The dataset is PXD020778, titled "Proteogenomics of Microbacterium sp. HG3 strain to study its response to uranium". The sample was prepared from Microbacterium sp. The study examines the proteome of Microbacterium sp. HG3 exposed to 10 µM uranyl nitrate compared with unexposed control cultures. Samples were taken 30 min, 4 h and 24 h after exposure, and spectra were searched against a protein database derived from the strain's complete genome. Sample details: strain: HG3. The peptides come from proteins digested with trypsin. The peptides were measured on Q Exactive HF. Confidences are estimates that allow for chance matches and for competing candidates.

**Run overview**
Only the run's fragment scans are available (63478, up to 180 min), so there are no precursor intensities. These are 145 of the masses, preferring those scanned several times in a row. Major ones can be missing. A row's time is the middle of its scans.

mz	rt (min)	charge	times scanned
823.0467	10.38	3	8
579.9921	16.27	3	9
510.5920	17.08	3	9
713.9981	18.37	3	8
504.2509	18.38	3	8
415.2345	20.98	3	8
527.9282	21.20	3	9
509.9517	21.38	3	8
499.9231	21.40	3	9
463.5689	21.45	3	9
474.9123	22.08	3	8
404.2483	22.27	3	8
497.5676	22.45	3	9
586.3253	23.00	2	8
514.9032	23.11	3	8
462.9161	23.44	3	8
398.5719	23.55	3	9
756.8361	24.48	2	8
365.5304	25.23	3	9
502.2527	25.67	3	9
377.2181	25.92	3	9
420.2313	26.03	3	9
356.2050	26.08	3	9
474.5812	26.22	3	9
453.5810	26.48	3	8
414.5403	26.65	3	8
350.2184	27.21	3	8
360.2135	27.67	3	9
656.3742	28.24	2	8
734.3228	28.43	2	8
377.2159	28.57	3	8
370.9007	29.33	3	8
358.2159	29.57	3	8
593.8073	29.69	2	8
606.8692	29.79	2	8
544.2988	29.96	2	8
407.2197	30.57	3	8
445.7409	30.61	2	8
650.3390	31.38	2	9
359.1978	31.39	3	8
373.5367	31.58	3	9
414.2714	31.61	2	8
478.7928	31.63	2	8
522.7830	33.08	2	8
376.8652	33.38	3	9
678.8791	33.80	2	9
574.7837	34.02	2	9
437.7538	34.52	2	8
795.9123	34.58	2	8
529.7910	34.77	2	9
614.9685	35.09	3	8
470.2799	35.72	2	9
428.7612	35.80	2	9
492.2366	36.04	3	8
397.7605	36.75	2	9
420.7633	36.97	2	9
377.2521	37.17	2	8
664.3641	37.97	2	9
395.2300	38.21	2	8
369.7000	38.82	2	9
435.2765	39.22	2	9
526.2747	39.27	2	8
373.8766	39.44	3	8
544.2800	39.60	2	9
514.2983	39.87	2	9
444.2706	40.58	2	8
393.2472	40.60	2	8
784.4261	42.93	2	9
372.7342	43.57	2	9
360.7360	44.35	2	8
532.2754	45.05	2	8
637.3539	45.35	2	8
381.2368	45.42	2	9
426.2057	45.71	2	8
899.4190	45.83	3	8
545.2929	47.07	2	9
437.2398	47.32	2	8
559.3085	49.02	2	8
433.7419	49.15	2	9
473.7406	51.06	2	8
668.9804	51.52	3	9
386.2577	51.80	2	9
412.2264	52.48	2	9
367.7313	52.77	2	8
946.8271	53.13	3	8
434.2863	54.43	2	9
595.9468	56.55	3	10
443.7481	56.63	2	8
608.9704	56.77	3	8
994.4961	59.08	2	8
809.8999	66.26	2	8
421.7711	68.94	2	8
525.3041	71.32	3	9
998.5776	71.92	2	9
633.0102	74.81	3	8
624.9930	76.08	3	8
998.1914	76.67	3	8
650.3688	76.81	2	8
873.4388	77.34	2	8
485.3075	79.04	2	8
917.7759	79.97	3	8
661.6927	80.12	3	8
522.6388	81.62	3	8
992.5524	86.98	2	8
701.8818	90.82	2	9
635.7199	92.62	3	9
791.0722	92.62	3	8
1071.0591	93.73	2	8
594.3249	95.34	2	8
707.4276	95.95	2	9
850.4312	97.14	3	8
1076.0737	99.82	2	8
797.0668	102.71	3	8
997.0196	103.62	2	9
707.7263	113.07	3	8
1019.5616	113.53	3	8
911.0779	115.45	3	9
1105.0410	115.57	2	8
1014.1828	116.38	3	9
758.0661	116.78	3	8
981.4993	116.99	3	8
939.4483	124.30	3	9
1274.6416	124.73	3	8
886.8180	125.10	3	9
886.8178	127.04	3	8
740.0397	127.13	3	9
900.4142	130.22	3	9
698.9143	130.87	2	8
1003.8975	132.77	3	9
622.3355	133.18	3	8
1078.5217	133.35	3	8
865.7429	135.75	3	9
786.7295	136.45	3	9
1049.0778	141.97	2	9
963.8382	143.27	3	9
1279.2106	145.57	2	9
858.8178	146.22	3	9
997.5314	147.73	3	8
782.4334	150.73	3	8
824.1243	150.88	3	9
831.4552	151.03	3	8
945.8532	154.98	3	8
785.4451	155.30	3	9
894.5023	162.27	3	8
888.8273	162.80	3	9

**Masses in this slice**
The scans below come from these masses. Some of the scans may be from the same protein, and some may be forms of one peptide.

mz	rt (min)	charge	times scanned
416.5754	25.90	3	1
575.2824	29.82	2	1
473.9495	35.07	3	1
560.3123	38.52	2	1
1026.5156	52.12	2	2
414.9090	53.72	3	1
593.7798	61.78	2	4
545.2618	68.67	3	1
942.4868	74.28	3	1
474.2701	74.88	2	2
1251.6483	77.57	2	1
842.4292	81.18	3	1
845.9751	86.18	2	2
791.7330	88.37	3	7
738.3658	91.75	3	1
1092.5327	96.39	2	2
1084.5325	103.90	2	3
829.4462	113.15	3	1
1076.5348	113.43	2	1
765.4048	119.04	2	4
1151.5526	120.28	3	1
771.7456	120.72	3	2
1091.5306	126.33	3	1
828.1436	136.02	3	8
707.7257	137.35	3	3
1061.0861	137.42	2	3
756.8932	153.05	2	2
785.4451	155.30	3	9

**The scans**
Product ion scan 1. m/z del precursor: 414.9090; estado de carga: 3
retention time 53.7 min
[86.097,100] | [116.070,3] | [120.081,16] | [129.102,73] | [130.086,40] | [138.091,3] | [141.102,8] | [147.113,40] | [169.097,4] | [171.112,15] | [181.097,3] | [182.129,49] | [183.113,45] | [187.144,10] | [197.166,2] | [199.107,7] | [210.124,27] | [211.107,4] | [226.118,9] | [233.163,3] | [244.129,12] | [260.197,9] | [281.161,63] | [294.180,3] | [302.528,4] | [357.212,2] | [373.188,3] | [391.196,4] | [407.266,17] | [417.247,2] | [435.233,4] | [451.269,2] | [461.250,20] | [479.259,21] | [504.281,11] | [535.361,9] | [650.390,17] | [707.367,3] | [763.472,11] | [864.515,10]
Interpretation: [Gln->pyro-Glu]-QVAPTLDKFLK (high, 99%)
Marked peaks: 86.097 [imm(L/I)]; 120.081 [imm(F)]; 129.102 [y1-H2O]; 130.086 [y1-NH3]; 141.102 [int. AP-CO]; 147.113 [y1]; 169.097 [int. AP]; 171.112 [int. VA]; 181.097 [int. PT-H2O]; 183.113 [a2]; 199.107 [int. PT]; 211.107 [b2]; 244.129 [int. DK]; 260.197 [y2]; 357.212 [int. LDK]; 391.196 [int. DKF]; 407.266 [y3]; 504.281 [int. LDKF]; 535.361 [y4]; 650.390 [y5]; 763.472 [y6]; 864.515 [y7]

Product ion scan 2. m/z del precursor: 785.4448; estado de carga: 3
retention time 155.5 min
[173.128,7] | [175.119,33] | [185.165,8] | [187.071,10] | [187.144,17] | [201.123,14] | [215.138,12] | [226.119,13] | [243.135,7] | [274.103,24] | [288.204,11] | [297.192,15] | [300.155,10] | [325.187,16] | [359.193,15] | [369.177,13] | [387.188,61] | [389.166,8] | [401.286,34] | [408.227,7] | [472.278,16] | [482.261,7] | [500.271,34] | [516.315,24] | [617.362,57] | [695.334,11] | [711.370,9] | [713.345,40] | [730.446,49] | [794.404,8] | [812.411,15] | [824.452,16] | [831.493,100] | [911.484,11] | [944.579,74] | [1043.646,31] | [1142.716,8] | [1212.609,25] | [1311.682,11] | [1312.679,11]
Interpretation: LSGEIPAGVTATDVVLTITDLLR (high, 99%)
Marked peaks: 173.128 [a2]; 175.119 [y1]; 187.071 [int. GE]; 187.144 [int. LT-CO]; 201.123 [b2]; 215.138 [int. LT]; 226.119 [int. PAG]; 243.135 [int. EI]; 274.103 [int. SGE]; 288.204 [y2]; 300.155 [int. GEI]; 325.187 [int. PAGV]; 359.193 [a4]; 369.177 [b4-H2O]; 387.188 [b4]; 389.166 [int. TATD]; 401.286 [y3]; 472.278 [a5]; 482.261 [b5-H2O]; 500.271 [b5]; 516.315 [y4]; 617.362 [y5]; 730.446 [y6]; 824.452 [b9]; 831.493 [y7]; 944.579 [y8]; 1043.646 [y9]; 1142.716 [y10]; 1212.609 [b13]; 1311.682 [b14]; 1312.679 [b14 13C]

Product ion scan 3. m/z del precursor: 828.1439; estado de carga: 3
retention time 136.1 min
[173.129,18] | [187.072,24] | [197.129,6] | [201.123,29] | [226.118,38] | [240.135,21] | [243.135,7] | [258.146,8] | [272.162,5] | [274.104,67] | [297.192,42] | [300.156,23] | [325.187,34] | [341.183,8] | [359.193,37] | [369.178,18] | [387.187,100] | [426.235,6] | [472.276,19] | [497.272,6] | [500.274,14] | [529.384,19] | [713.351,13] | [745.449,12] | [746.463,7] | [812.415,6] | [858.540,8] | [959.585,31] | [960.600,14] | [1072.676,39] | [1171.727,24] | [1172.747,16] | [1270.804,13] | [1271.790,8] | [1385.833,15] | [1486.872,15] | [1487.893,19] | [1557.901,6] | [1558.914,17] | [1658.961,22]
Against scan 2, the neutral mass is about 128.10 Da heavier. Recurring here: that scan's b2, b4 and b5. Moved by the same mass: that scan's y3 to 529.384 (y4 here), y5 to 745.449 (y6 here), y6 to 858.540 (y7 here), y7 to 959.585 (y8 here), y8 to 1072.676 (y9 here).
Interpretation: LSGEIPAGVTATDVVLTITDLLRK (high, 99%)
Marked peaks: 173.129 [a2]; 187.072 [int. GE]; 201.123 [b2]; 226.118 [int. PAG]; 240.135 [b3-H2O]; 243.135 [int. EI]; 258.146 [b3]; 272.162 [int. VTA]; 274.104 [int. SGE]; 300.156 [int. GEI]; 325.187 [int. PAGV]; 359.193 [a4]; 369.178 [b4-H2O]; 387.187 [b4]; 426.235 [int. PAGVT]; 472.276 [a5]; 497.272 [int. PAGVTA]; 500.274 [b5]; 529.384 [y4]; 745.449 [y6]; 858.540 [y7]; 959.585 [y8]; 1072.676 [y9]; 1171.727 [y10]; 1270.804 [y11]; 1385.833 [y12]; 1486.872 [y13]; 1557.901 [y14]; 1658.961 [y15]

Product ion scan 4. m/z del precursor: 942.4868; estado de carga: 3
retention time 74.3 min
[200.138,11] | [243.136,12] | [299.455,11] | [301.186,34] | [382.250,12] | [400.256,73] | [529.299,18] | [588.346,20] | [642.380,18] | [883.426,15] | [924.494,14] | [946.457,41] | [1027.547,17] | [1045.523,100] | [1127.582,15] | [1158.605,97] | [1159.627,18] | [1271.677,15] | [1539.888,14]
Interpretation: TAKVELAAQNEFDHLIVNEDVATAAR (fairly high, 90%)
Marked peaks: 200.138 [int. AK]; 301.186 [b3]; 382.250 [b4-H2O]; 400.256 [b4]; 529.299 [b5]; 588.346 [y6]; 642.380 [b6]; 946.457 [y9]; 1045.523 [y10]; 1158.605 [y11]; 1271.677 [y12]

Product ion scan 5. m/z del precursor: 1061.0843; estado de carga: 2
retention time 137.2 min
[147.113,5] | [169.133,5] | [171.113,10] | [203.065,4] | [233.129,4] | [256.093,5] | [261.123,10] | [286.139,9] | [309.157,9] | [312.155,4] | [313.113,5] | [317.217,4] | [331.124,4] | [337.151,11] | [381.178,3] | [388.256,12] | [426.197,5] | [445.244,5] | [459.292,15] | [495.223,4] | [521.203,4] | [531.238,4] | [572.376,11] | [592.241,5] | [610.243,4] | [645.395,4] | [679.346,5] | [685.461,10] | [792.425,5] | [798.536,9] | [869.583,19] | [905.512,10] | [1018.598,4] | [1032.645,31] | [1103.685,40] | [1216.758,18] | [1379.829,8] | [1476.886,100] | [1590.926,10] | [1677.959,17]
Interpretation: GIDSASNPYLAYALLLAAGLK (high, 99%)
Marked peaks: 147.113 [y1]; 171.113 [b2]; 203.065 [int. DS]; 233.129 [int. PY-CO]; 261.123 [int. PY]; 286.139 [b3]; 317.217 [y3]; 388.256 [y4]; 426.197 [b5-H2O]; 445.244 [int. PYLA]; 459.292 [y5]; 531.238 [b6]; 572.376 [y6]; 679.346 [int. PYLAYA]; 685.461 [y7]; 869.583 [y9]; 1032.645 [y10]; 1103.685 [y11]; 1216.758 [y12]; 1379.829 [y13]; 1476.886 [y14]; 1590.926 [y15]; 1677.959 [y16]

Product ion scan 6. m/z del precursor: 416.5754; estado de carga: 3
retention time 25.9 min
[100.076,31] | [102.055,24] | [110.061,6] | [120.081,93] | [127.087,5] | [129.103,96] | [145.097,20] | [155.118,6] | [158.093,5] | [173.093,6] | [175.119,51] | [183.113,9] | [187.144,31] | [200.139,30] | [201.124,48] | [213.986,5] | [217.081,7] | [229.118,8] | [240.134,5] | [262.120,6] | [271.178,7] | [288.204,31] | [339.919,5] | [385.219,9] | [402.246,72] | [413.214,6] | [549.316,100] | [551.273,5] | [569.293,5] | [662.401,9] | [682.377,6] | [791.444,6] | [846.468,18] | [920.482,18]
Interpretation: KAKEELFNLR (high, 99%)
Marked peaks: 102.055 [imm(E)]; 120.081 [imm(F)]; 158.093 [y1-NH3]; 175.119 [y1]; 183.113 [b2-NH3]; 200.139 [b2]; 262.120 [int. FN]; 271.178 [y2-NH3]; 288.204 [y2]; 385.219 [y3-NH3]; 402.246 [y3]; 549.316 [y4]; 569.293 [b5-NH3]; 662.401 [y5]; 682.377 [b6-NH3]; 791.444 [y6]; 846.468 [b7]; 920.482 [y7]

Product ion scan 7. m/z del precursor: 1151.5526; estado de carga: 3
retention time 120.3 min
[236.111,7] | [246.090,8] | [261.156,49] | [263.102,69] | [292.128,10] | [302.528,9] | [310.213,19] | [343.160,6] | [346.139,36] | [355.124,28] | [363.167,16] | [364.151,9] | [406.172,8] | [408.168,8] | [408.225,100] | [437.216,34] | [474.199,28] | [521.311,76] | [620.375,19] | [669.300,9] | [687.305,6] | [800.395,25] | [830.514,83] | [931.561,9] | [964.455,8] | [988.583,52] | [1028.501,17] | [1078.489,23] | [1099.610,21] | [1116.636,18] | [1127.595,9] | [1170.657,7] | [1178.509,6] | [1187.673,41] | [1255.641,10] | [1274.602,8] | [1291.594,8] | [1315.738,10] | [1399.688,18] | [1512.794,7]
Interpretation: DFTLPGGPQSYIYDASM[Oxidation]NYQAEGTPLVIFGGK (fairly high, 90%)
Marked peaks: 261.156 [y3]; 263.102 [b2]; 292.128 [int. YQ]; 310.213 [int. PLV]; 346.139 [b3-H2O]; 363.167 [int. YQA]; 364.151 [b3]; 406.172 [int. NYQ]; 408.225 [y4]; 437.216 [int. PGGPQ]; 521.311 [y5]; 620.375 [y6]; 830.514 [y8]; 931.561 [y9]; 988.583 [y10]; 1099.610 [y11-H2O]; 1170.657 [y12-H2O]

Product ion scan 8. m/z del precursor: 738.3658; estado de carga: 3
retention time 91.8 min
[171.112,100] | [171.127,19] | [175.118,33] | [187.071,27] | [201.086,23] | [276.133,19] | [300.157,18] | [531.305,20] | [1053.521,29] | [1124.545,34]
Interpretation: GLEAEGFAVDVAHNGVDGLWR as its M+1 isotope (fairly high, 90%)
Marked peaks: 171.112 [b2]; 175.118 [y1]; 187.071 [int. EG]; 201.086 [int. EA]; 276.133 [int. GFA]; 300.157 [b3]; 531.305 [y4]; 1053.521 [y9]; 1124.545 [y10]

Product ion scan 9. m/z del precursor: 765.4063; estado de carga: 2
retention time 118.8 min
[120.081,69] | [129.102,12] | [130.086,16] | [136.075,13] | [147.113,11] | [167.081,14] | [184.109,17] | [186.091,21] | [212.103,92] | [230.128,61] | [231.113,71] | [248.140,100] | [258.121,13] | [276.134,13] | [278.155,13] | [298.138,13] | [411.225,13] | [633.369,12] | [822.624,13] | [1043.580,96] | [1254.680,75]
Interpretation: QFPNPAELLELMK (fairly high, 90%)
Marked peaks: 120.081 [imm(F)]; 129.102 [y1-H2O]; 130.086 [y1-NH3]; 147.113 [y1]; 184.109 [int. PN-CO]; 212.103 [int. PN]; 248.140 [a2]; 258.121 [b2-H2O]; 276.134 [b2]; 278.155 [y2]; 298.138 [int. PAE]; 411.225 [int. PAEL]; 633.369 [y5]; 1043.580 [y9]; 1254.680 [y11]

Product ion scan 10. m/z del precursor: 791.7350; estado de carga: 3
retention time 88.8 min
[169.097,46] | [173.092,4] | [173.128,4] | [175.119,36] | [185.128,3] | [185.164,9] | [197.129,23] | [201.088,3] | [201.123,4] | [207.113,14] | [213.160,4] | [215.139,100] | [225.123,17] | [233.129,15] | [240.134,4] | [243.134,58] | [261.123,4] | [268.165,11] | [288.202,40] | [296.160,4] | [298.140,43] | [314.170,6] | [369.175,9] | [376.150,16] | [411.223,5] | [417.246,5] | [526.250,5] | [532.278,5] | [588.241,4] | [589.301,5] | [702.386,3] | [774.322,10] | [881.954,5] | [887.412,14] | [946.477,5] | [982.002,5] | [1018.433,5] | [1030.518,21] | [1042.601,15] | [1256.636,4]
Interpretation: ELAPAELDTFEDQRLVEELR (fairly high, 90%)
Marked peaks: 169.097 [int. AP]; 173.092 [int. AE-CO]; 175.119 [y1]; 185.128 [int. LA]; 185.164 [int. LV-CO]; 201.088 [int. AE]; 213.160 [int. LV]; 215.139 [a2]; 225.123 [b2-H2O]; 240.134 [int. APA]; 243.134 [b2]; 288.202 [y2]; 296.160 [b3-H2O]; 298.140 [int. PAE]; 314.170 [b3]; 369.175 [int. APAE]; 411.223 [b4]; 417.246 [y3]; 526.250 [int. PAELD]; 881.954 [y14 2+]; 946.477 [y15 2+]; 1030.518 [y17 2+]; 1042.601 [y8]

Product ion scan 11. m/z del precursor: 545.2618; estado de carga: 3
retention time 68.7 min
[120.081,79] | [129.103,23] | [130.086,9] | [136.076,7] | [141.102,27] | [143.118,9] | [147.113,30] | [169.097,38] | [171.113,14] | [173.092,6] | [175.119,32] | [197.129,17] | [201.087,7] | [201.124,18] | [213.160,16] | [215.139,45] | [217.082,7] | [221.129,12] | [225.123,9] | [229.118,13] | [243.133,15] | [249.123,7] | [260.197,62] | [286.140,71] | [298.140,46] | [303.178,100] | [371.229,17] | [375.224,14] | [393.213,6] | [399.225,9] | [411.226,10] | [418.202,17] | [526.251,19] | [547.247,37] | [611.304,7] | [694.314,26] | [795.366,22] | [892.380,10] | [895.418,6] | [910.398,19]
Compared with scan 10, the neutral mass is about 739.42 Da lighter. Recurring here: scan 10's b2, b4 and y1. Moved by the same mass: scan 10's y8 to 303.178 (y2 here).
Interpretation: ELAPAELDTFEDQR (high, 99%)
Marked peaks: 120.081 [imm(F)]; 141.102 [int. AP-CO]; 169.097 [int. AP]; 173.092 [int. AE-CO]; 175.119 [y1]; 201.087 [int. AE]; 201.124 [int. LD-CO]; 215.139 [a2]; 217.082 [int. DT]; 221.129 [int. TF-CO]; 225.123 [b2-H2O]; 229.118 [int. LD]; 243.133 [b2]; 249.123 [int. TF]; 298.140 [int. PAE]; 303.178 [y2]; 393.213 [b4-H2O]; 411.226 [b4]; 418.202 [y3]; 526.251 [int. PAELD]; 547.247 [y4]; 611.304 [b6]; 694.314 [y5]; 795.366 [y6]; 892.380 [y7-H2O]; 910.398 [y7]

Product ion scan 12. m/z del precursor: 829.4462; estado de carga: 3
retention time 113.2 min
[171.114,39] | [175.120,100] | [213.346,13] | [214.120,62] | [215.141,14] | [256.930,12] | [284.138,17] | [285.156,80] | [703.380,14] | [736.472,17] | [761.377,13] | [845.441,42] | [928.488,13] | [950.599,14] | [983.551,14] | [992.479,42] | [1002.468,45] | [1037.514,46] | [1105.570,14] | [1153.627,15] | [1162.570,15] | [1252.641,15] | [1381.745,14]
Interpretation: AGLLHAYLSGLGVEIM[Oxidation]AASDNVLR (fairly high, 90%)
Marked peaks: 175.120 [y1]; 703.380 [y6]; 845.441 [y8]; 928.488 [y9-CH4SO]; 983.551 [b10]; 992.479 [y9]; 1105.570 [y10]; 1153.627 [b12]; 1381.745 [b14]

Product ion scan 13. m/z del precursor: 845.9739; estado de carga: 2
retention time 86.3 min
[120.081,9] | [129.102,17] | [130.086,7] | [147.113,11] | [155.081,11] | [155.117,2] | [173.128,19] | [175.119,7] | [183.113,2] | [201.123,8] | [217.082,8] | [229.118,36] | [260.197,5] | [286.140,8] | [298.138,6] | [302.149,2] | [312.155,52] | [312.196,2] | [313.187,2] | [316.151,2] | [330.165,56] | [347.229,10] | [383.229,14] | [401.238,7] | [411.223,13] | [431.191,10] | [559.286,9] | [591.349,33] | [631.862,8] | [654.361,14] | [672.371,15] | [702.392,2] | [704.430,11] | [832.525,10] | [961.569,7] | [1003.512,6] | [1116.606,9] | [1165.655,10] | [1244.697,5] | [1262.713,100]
Interpretation: IDTVPGFEKLPFSLK (high, 99%)
Marked peaks: 120.081 [imm(F)]; 129.102 [y1-H2O]; 130.086 [y1-NH3]; 147.113 [y1]; 155.081 [int. PG]; 201.123 [a2]; 217.082 [int. DT]; 229.118 [b2]; 260.197 [y2]; 298.138 [int. DTV-H2O]; 302.149 [int. PGF]; 312.155 [b3-H2O]; 316.151 [int. DTV]; 330.165 [b3]; 347.229 [y3]; 411.223 [b4-H2O]; 431.191 [int. PGFE]; 559.286 [int. PGFEK]; 591.349 [y5]; 631.862 [y11 2+]; 672.371 [int. PGFEKL]; 704.430 [y6]; 832.525 [y7]; 961.569 [y8]; 1165.655 [y10]; 1244.697 [y11-H2O]; 1262.713 [y11]

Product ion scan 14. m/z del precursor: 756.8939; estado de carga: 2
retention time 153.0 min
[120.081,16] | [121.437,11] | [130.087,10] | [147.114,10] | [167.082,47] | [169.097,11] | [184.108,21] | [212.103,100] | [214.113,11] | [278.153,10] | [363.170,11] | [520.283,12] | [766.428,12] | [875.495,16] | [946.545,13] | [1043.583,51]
Relative to scan 9, this peptide measures about 17.02 Da lighter. Recurring here: scan 9's y1, y2 and y9.
Interpretation: [Gln->pyro-Glu]-QFPNPAELLELMK (high, 99%)
Marked peaks: 120.081 [imm(F)]; 130.087 [y1-NH3]; 147.114 [y1]; 278.153 [y2]; 520.283 [y4]; 875.495 [y7]; 1043.583 [y9]

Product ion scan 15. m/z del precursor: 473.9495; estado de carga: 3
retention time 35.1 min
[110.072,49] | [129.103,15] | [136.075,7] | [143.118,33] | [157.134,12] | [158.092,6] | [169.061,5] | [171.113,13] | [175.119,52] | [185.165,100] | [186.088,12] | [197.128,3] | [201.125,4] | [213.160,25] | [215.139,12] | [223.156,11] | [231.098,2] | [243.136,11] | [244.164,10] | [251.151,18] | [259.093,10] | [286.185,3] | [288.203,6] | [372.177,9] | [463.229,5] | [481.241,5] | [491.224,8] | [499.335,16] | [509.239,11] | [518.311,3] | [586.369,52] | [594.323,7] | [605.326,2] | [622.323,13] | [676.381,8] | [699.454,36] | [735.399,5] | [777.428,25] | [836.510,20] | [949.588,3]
Interpretation: VLEELHISPVKR (high, 99%)
Marked peaks: 110.072 [imm(H)]; 158.092 [y1-NH3]; 175.119 [y1]; 185.165 [a2]; 197.128 [int. PV]; 201.125 [int. IS]; 213.160 [b2]; 215.139 [int. LE-CO]; 223.156 [int. LH-CO]; 231.098 [int. EE-CO]; 243.136 [int. LE]; 251.151 [int. LH]; 259.093 [int. EE]; 286.185 [y2-NH3]; 372.177 [int. LEE]; 499.335 [y4]; 509.239 [int. EELH]; 586.369 [y5]; 699.454 [y6]; 836.510 [y7]; 949.588 [y8]

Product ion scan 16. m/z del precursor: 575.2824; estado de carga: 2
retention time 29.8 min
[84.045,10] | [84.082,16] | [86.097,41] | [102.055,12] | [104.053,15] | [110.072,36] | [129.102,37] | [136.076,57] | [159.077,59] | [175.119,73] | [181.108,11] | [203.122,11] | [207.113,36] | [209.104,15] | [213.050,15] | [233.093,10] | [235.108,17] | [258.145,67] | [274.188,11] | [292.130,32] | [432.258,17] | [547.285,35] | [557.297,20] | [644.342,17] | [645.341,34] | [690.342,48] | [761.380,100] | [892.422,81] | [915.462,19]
Interpretation: TGVMADATEVR (high, 99%)
Marked peaks: 84.045 [imm(E-H2O)]; 102.055 [imm(E)]; 104.053 [imm(M)]; 159.077 [b2]; 175.119 [y1]; 258.145 [b3]; 274.188 [y2]; 690.342 [y6]; 761.380 [y7]; 892.422 [y8]

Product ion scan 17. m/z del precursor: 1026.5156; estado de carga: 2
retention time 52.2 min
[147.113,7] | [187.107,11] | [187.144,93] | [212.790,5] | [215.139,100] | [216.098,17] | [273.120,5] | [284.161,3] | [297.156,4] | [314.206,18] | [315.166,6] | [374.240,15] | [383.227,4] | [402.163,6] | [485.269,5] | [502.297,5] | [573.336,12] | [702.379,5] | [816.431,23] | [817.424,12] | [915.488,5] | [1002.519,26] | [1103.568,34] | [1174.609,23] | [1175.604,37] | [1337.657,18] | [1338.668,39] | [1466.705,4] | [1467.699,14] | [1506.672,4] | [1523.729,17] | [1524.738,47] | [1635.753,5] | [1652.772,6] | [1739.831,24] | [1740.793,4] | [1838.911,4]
Interpretation: TIVSQGEYATSVNEAQNLK (high, 99%)
Marked peaks: 147.113 [y1]; 187.107 [int. VS]; 187.144 [a2]; 215.139 [b2]; 216.098 [int. SQ]; 273.120 [int. SQG]; 297.156 [int. VSQ-H2O]; 314.206 [b3]; 315.166 [int. VSQ]; 374.240 [y3]; 383.227 [b4-H2O]; 402.163 [int. SQGE]; 485.269 [y4-NH3]; 502.297 [y4]; 573.336 [y5]; 702.379 [y6]; 816.431 [y7]; 915.488 [y8]; 1002.519 [y9]; 1103.568 [y10]; 1174.609 [y11]; 1337.657 [y12]; 1466.705 [y13]; 1523.729 [y14]

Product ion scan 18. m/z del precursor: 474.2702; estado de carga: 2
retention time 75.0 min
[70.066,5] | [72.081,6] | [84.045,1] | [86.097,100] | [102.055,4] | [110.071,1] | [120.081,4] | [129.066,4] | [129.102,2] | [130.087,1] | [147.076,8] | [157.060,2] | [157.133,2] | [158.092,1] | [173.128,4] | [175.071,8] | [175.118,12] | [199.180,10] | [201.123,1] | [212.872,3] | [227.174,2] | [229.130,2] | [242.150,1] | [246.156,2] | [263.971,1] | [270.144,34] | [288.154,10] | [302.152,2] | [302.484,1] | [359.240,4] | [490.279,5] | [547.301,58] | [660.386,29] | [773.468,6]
Interpretation: SSLLGMLAR (high, 99%)
Marked peaks: 86.097 [imm(L/I)]; 147.076 [a2]; 157.060 [b2-H2O]; 158.092 [y1-NH3]; 173.128 [int. SL-CO]; 175.071 [b2]; 175.118 [y1]; 199.180 [int. LL-CO]; 201.123 [int. SL]; 227.174 [int. LL]; 229.130 [y2-NH3]; 246.156 [y2]; 270.144 [b3-H2O]; 288.154 [b3]; 302.152 [int. LGM]; 359.240 [y3]; 490.279 [y4]; 547.301 [y5]; 660.386 [y6]; 773.468 [y7]

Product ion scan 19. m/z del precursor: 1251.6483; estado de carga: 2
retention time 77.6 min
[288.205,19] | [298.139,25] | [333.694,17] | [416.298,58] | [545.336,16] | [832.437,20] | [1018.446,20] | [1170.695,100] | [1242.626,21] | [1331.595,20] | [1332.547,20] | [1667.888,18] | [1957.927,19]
Interpretation: ELAPAELDTFEDQRLVEELRK as its M+1 isotope (low, 55%)
Marked peaks: 298.139 [int. PAE]; 416.298 [y3]; 545.336 [y4]; 1170.695 [y9]; 1242.626 [parent-NH3 2+]; 1331.595 [b12]

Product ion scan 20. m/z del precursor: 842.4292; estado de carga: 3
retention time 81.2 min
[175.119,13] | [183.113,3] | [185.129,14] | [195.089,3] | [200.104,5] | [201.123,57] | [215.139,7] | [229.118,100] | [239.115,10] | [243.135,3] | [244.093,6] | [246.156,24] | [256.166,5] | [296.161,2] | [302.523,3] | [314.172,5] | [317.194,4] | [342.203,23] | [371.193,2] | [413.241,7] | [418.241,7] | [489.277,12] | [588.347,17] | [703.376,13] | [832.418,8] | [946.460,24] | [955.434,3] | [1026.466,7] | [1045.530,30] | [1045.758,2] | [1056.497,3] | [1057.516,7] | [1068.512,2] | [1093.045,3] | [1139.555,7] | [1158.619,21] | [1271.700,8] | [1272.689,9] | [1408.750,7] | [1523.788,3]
Against scan 4, this peptide measures about 300.17 Da lighter. Shared peaks include that scan's y6, y9, y10, y11 and y12. Moved by the same mass: scan 4's b6 to 342.203 (b3 here).
Interpretation: VELAAQNEFDHLIVNEDVATAAR (high, 99%)
Marked peaks: 175.119 [y1]; 185.129 [int. LA]; 200.104 [int. AQ]; 201.123 [a2]; 215.139 [int. EL-CO]; 229.118 [b2]; 243.135 [int. EL]; 244.093 [int. NE]; 246.156 [y2]; 256.166 [int. LAA]; 296.161 [int. ELA-H2O]; 314.172 [int. ELA]; 317.194 [y3]; 342.203 [b3]; 413.241 [b4]; 418.241 [y4]; 489.277 [y5]; 588.347 [y6]; 703.376 [y7]; 832.418 [y8]; 946.460 [y9]; 1045.530 [y10]; 1158.619 [y11]; 1271.700 [y12]; 1408.750 [y13]; 1523.788 [y14]

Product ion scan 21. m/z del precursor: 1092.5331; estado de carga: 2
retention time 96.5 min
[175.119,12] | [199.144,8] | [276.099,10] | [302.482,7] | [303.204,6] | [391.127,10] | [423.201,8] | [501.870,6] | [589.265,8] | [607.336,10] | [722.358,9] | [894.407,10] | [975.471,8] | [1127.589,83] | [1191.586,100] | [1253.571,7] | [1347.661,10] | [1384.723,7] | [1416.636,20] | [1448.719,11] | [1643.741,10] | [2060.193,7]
Interpretation: VVM[Oxidation]QDFTGVPC[Carbamidomethyl]IVDLATM[Oxidation]R (high, 99%)
Marked peaks: 175.119 [y1]; 199.144 [b2]; 276.099 [int. M[Oxidation]Q]; 391.127 [int. M[Oxidation]QD]; 423.201 [y3]; 589.265 [b5]; 722.358 [y6]; 894.407 [b8]; 975.471 [b9-H2O]; 1127.589 [y10-CH4SO]; 1191.586 [y10]; 1347.661 [y12]; 1384.723 [y13-CH4SO]; 1448.719 [y13]

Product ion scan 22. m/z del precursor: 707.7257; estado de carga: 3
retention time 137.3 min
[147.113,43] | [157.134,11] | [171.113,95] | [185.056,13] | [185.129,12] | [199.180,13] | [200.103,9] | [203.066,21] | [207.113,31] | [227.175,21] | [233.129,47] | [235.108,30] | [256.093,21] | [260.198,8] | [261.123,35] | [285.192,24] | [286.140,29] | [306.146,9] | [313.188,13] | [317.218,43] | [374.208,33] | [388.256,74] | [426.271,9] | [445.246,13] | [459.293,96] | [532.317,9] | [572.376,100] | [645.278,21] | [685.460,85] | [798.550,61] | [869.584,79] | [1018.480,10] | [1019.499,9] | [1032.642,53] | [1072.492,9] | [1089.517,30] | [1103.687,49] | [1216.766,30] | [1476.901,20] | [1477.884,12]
The same neutral mass as scan 5, in a different charge state and at about the same time. Shared peaks include that scan's y5, y6, y7, y9, y10, y11, y12 and y14.
Interpretation: GIDSASNPYLAYALLLAAGLK (high, 99%)
Marked peaks: 147.113 [y1]; 157.134 [int. LA-CO]; 171.113 [b2]; 185.056 [int. DS-H2O]; 185.129 [int. LA]; 199.180 [int. LL-CO]; 200.103 [int. AAG]; 203.066 [int. DS]; 207.113 [int. AY-CO]; 227.175 [int. LL]; 233.129 [int. PY-CO]; 235.108 [int. AY]; 260.198 [y2]; 261.123 [int. PY]; 286.140 [b3]; 306.146 [int. AYA]; 313.188 [int. LAAG]; 317.218 [y3]; 374.208 [int. PYL]; 388.256 [y4]; 445.246 [int. PYLA]; 459.293 [y5]; 572.376 [y6]; 645.278 [b7]; 685.460 [y7]; 798.550 [y8]; 869.584 [y9]; 1018.480 [b10]; 1032.642 [y10]; 1072.492 [b11-NH3]; 1089.517 [b11]; 1103.687 [y11]; 1216.766 [y12]; 1476.901 [y14]

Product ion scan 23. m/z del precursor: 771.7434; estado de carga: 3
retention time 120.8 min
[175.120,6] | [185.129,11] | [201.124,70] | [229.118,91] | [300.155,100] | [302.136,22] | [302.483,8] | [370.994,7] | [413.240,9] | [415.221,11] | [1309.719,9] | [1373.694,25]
Interpretation: DLALLSDVLPTAFHGLM[Oxidation]EAGVK (low, 60%)
Marked peaks: 185.129 [int. LA]; 201.124 [a2]; 229.118 [b2]; 300.155 [b3]; 302.136 [int. SDV]; 413.240 [b4]; 415.221 [int. LSDV]; 1373.694 [y13]

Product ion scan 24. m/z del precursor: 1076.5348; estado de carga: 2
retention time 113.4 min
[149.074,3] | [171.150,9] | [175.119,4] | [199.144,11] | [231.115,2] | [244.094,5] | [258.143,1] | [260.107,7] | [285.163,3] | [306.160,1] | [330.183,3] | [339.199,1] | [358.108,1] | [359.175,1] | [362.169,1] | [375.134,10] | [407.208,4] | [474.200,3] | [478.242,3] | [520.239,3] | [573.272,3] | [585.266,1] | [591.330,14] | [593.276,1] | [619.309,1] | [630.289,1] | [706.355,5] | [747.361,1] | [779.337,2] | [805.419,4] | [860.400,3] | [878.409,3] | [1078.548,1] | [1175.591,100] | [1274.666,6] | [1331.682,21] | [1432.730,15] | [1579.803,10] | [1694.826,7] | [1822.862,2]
Interpretation: VVMQDFTGVPC[Carbamidomethyl]IVDLATMR (high, 99%)
Marked peaks: 171.150 [a2]; 175.119 [y1]; 199.144 [b2]; 231.115 [int. VM]; 244.094 [int. QD]; 258.143 [int. TGV]; 260.107 [int. MQ]; 306.160 [y2]; 330.183 [b3]; 359.175 [int. VMQ]; 375.134 [int. MQD]; 407.208 [y3]; 474.200 [int. VMQD]; 478.242 [y4]; 573.272 [b5]; 585.266 [int. PC[Carbamidomethyl]IVD]; 591.330 [y5]; 706.355 [y6]; 805.419 [y7]; 860.400 [b8-H2O]; 878.409 [b8]; 1078.548 [y9]; 1175.591 [y10]; 1274.666 [y11]; 1331.682 [y12]; 1432.730 [y13]; 1579.803 [y14]; 1694.826 [y15]

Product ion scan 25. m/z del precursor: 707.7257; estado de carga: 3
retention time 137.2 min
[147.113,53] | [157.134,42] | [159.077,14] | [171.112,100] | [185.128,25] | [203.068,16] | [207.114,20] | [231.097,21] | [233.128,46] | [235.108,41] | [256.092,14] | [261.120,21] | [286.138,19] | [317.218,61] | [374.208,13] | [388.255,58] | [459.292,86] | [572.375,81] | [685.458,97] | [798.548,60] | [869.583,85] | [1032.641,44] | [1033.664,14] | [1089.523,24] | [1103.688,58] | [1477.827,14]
Same precursor as scan 22 and at about the same time. Shared peaks include scan 22's y4, y5, y6, y7, y8, y9, y10 and y11.
Interpretation: GIDSASNPYLAYALLLAAGLK (high, 99%)
Marked peaks: 147.113 [y1]; 157.134 [int. LA-CO]; 159.077 [int. SA]; 171.112 [b2]; 185.128 [int. LA]; 203.068 [int. DS]; 207.114 [int. AY-CO]; 235.108 [int. AY]; 286.138 [b3]; 317.218 [y3]; 374.208 [int. PYL]; 388.255 [y4]; 459.292 [y5]; 572.375 [y6]; 685.458 [y7]; 798.548 [y8]; 869.583 [y9]; 1032.641 [y10]; 1089.523 [b11]; 1103.688 [y11]

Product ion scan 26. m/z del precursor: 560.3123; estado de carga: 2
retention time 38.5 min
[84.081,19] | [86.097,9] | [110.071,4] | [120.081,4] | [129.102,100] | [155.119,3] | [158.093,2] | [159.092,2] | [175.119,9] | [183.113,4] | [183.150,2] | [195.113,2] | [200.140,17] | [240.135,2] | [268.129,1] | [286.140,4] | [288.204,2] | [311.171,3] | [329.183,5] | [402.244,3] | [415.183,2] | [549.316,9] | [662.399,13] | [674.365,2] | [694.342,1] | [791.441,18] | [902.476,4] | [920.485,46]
Against scan 6, the neutral mass is about 128.09 Da lighter. Recurring here: that scan's y1, y2, y3, y4, y5, y6 and y7.
Interpretation: AKEELFNLR (high, 99%)
Marked peaks: 84.081 [imm(K-NH3)]; 86.097 [imm(L/I)]; 120.081 [imm(F)]; 158.093 [y1-NH3]; 175.119 [y1]; 183.113 [b2-NH3]; 200.140 [b2]; 288.204 [y2]; 311.171 [b3-H2O]; 329.183 [b3]; 402.244 [y3]; 549.316 [y4]; 662.399 [y5]; 791.441 [y6]; 902.476 [y7-H2O]; 920.485 [y7]

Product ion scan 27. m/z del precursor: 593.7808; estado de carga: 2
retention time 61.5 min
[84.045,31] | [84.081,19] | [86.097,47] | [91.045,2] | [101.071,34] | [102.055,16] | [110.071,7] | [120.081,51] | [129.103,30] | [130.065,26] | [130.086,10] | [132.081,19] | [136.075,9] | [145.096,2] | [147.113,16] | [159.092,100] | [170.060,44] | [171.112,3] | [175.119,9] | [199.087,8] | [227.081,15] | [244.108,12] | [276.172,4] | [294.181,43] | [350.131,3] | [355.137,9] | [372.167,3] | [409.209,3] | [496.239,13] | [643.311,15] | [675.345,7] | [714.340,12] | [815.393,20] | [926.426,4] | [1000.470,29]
Interpretation: WGQTAFSDFK (high, 99%)
Marked peaks: 84.045 [imm(Q-NH3)]; 84.081 [imm(K-NH3)]; 101.071 [imm(Q)]; 120.081 [imm(F)]; 129.103 [y1-H2O]; 130.086 [y1-NH3]; 147.113 [y1]; 159.092 [imm(W)]; 244.108 [b2]; 276.172 [y2-H2O]; 294.181 [y2]; 355.137 [b3-NH3]; 372.167 [b3]; 409.209 [y3]; 496.239 [y4]; 643.311 [y5]; 714.340 [y6]; 815.393 [y7]; 926.426 [y8-NH3]; 1000.470 [y9]

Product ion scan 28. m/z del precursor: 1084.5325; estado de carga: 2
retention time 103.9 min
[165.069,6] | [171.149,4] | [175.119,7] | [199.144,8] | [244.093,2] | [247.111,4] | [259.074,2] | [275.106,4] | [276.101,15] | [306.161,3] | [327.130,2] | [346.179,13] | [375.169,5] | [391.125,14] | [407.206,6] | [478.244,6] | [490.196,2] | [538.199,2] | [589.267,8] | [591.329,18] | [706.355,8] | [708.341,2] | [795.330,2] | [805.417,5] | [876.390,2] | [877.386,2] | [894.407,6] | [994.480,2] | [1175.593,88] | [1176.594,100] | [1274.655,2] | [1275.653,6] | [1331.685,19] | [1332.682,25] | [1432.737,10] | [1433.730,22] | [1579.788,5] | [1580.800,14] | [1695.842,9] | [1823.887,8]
Against scan 21, the neutral mass is about 16.00 Da lighter. Recurring here: scan 21's b2, b5, b8 and y1. Moved by the same mass: that scan's y3 to 407.206, y6 to 706.355, y10 to 1175.593, y12 to 1331.685, y13 to 1432.737.
Interpretation: VVM[Oxidation]QDFTGVPC[Carbamidomethyl]IVDLATMR (high, 99%)
Marked peaks: 171.149 [a2]; 175.119 [y1]; 199.144 [b2]; 244.093 [int. QD]; 247.111 [int. VM[Oxidation]]; 276.101 [int. M[Oxidation]Q]; 306.161 [y2]; 346.179 [b3]; 375.169 [int. VM[Oxidation]Q]; 391.125 [int. M[Oxidation]QD]; 407.206 [y3]; 478.244 [y4]; 490.196 [int. VM[Oxidation]QD]; 538.199 [int. M[Oxidation]QDF]; 589.267 [b5]; 591.329 [y5]; 706.355 [y6]; 708.341 [y13-NH3 2+]; 805.417 [y7]; 876.390 [b8-H2O]; 877.386 [b8-NH3]; 894.407 [b8]; 1175.593 [y10]; 1176.594 [y10 13C]; 1274.655 [y11]; 1331.685 [y12]; 1332.682 [y12 13C]; 1432.737 [y13]; 1579.788 [y14]

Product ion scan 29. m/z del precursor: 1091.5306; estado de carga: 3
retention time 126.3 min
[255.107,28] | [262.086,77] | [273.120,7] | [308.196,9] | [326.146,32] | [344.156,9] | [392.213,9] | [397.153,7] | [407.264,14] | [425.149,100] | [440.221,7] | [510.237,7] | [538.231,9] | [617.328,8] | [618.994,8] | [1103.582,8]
Interpretation: M[Oxidation]NYLASPPLVIAYALAGSMHFDFENDALGK as its M+1 isotope (low, 55%)
Marked peaks: 262.086 [b2]; 308.196 [int. PPL]; 397.153 [a3]; 407.264 [int. PPLV]; 425.149 [b3]; 510.237 [a4]; 538.231 [b4]; 617.328 [y6]

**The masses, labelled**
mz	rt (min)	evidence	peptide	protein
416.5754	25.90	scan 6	KAKEELFNLR	rpmC
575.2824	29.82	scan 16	TGVMADATEVR	Glutamate--cysteine ligase (A0ACD4B1Q8)
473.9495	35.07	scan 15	VLEELHISPVKR	gmk
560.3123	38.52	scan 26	AKEELFNLR	rpmC
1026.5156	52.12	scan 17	TIVSQGEYATSVNEAQNLK	ABC transporter substrate-binding protein (A0A4Y4BBE4)
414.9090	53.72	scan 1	[Gln->pyro-Glu]-QVAPTLDKFLK	-
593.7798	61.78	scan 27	WGQTAFSDFK	Aconitate hydratase A (A0AAD3X587)
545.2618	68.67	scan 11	ELAPAELDTFEDQR	rpmC
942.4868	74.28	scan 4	TAKVELAAQNEFDHLIVNEDVATAAR	gmk
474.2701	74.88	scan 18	SSLLGMLAR	Proline/glycine betaine ABC transporter permease (A0AAJ6ANP3)
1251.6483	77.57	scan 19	ELAPAELDTFEDQRLVEELRK as its M+1 isotope (uncertain)	rpmC, if the peptide is right
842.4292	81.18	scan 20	VELAAQNEFDHLIVNEDVATAAR	gmk
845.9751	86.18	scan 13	IDTVPGFEKLPFSLK	Aconitate hydratase A (A0AAD3X587)
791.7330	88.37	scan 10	ELAPAELDTFEDQRLVEELR	rpmC
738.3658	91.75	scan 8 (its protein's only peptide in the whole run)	GLEAEGFAVDVAHNGVDGLWR as its M+1 isotope	Response regulator transcription factor (A0ACD4B5T8) (rests on one peptide)
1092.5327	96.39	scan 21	VVM[Oxidation]QDFTGVPC[Carbamidomethyl]IVDLATM[Oxidation]R	Aconitate hydratase A (A0AAD3X587)
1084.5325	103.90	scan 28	VVM[Oxidation]QDFTGVPC[Carbamidomethyl]IVDLATMR	Aconitate hydratase A (A0AAD3X587)
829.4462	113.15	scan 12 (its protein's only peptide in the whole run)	AGLLHAYLSGLGVEIM[Oxidation]AASDNVLR	manA (rests on one peptide)
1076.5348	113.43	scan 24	VVMQDFTGVPC[Carbamidomethyl]IVDLATMR	Aconitate hydratase A (A0AAD3X587)
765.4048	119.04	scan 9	QFPNPAELLELMK	-
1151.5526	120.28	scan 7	DFTLPGGPQSYIYDASM[Oxidation]NYQAEGTPLVIFGGK	Aconitate hydratase A (A0AAD3X587)
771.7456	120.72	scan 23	DLALLSDVLPTAFHGLM[Oxidation]EAGVK (uncertain)	-
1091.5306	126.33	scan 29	M[Oxidation]NYLASPPLVIAYALAGSMHFDFENDALGK as its M+1 isotope (uncertain)	Aconitate hydratase A (A0AAD3X587), if the peptide is right
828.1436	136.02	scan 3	LSGEIPAGVTATDVVLTITDLLRK	Aconitate hydratase A (A0AAD3X587)
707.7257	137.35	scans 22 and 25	GIDSASNPYLAYALLLAAGLK	-
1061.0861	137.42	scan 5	GIDSASNPYLAYALLLAAGLK	-
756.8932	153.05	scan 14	[Gln->pyro-Glu]-QFPNPAELLELMK	-
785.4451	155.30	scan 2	LSGEIPAGVTATDVVLTITDLLR	Aconitate hydratase A (A0AAD3X587)

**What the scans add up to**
- Scans 2, 3, 7, 13, 21, 24, 27 and 28: 6 peptides of Aconitate hydratase A (F6W70_08850, A0AAD3X587, Microbacterium maritypicum). These scans cover residues 25-39, 82-100, 158-167, 250-273 and 785-816 of its 944 residues. Scan 29 may belong here too.
- Scans 4, 15 and 20: 3 peptides of Guanylate kinase (gmk, A0ACD4BBA9, Microbacterium maritypicum). These scans cover residues 79-90 and 267-292 of its 303 residues.
- Scans 6, 10, 11 and 26: 4 peptides of Large ribosomal subunit protein uL29 (rpmC, A0A4Y4B184, Microbacterium maritypicum). These scans cover residues 7-36 of its 105 residues. Scan 19 may belong here too.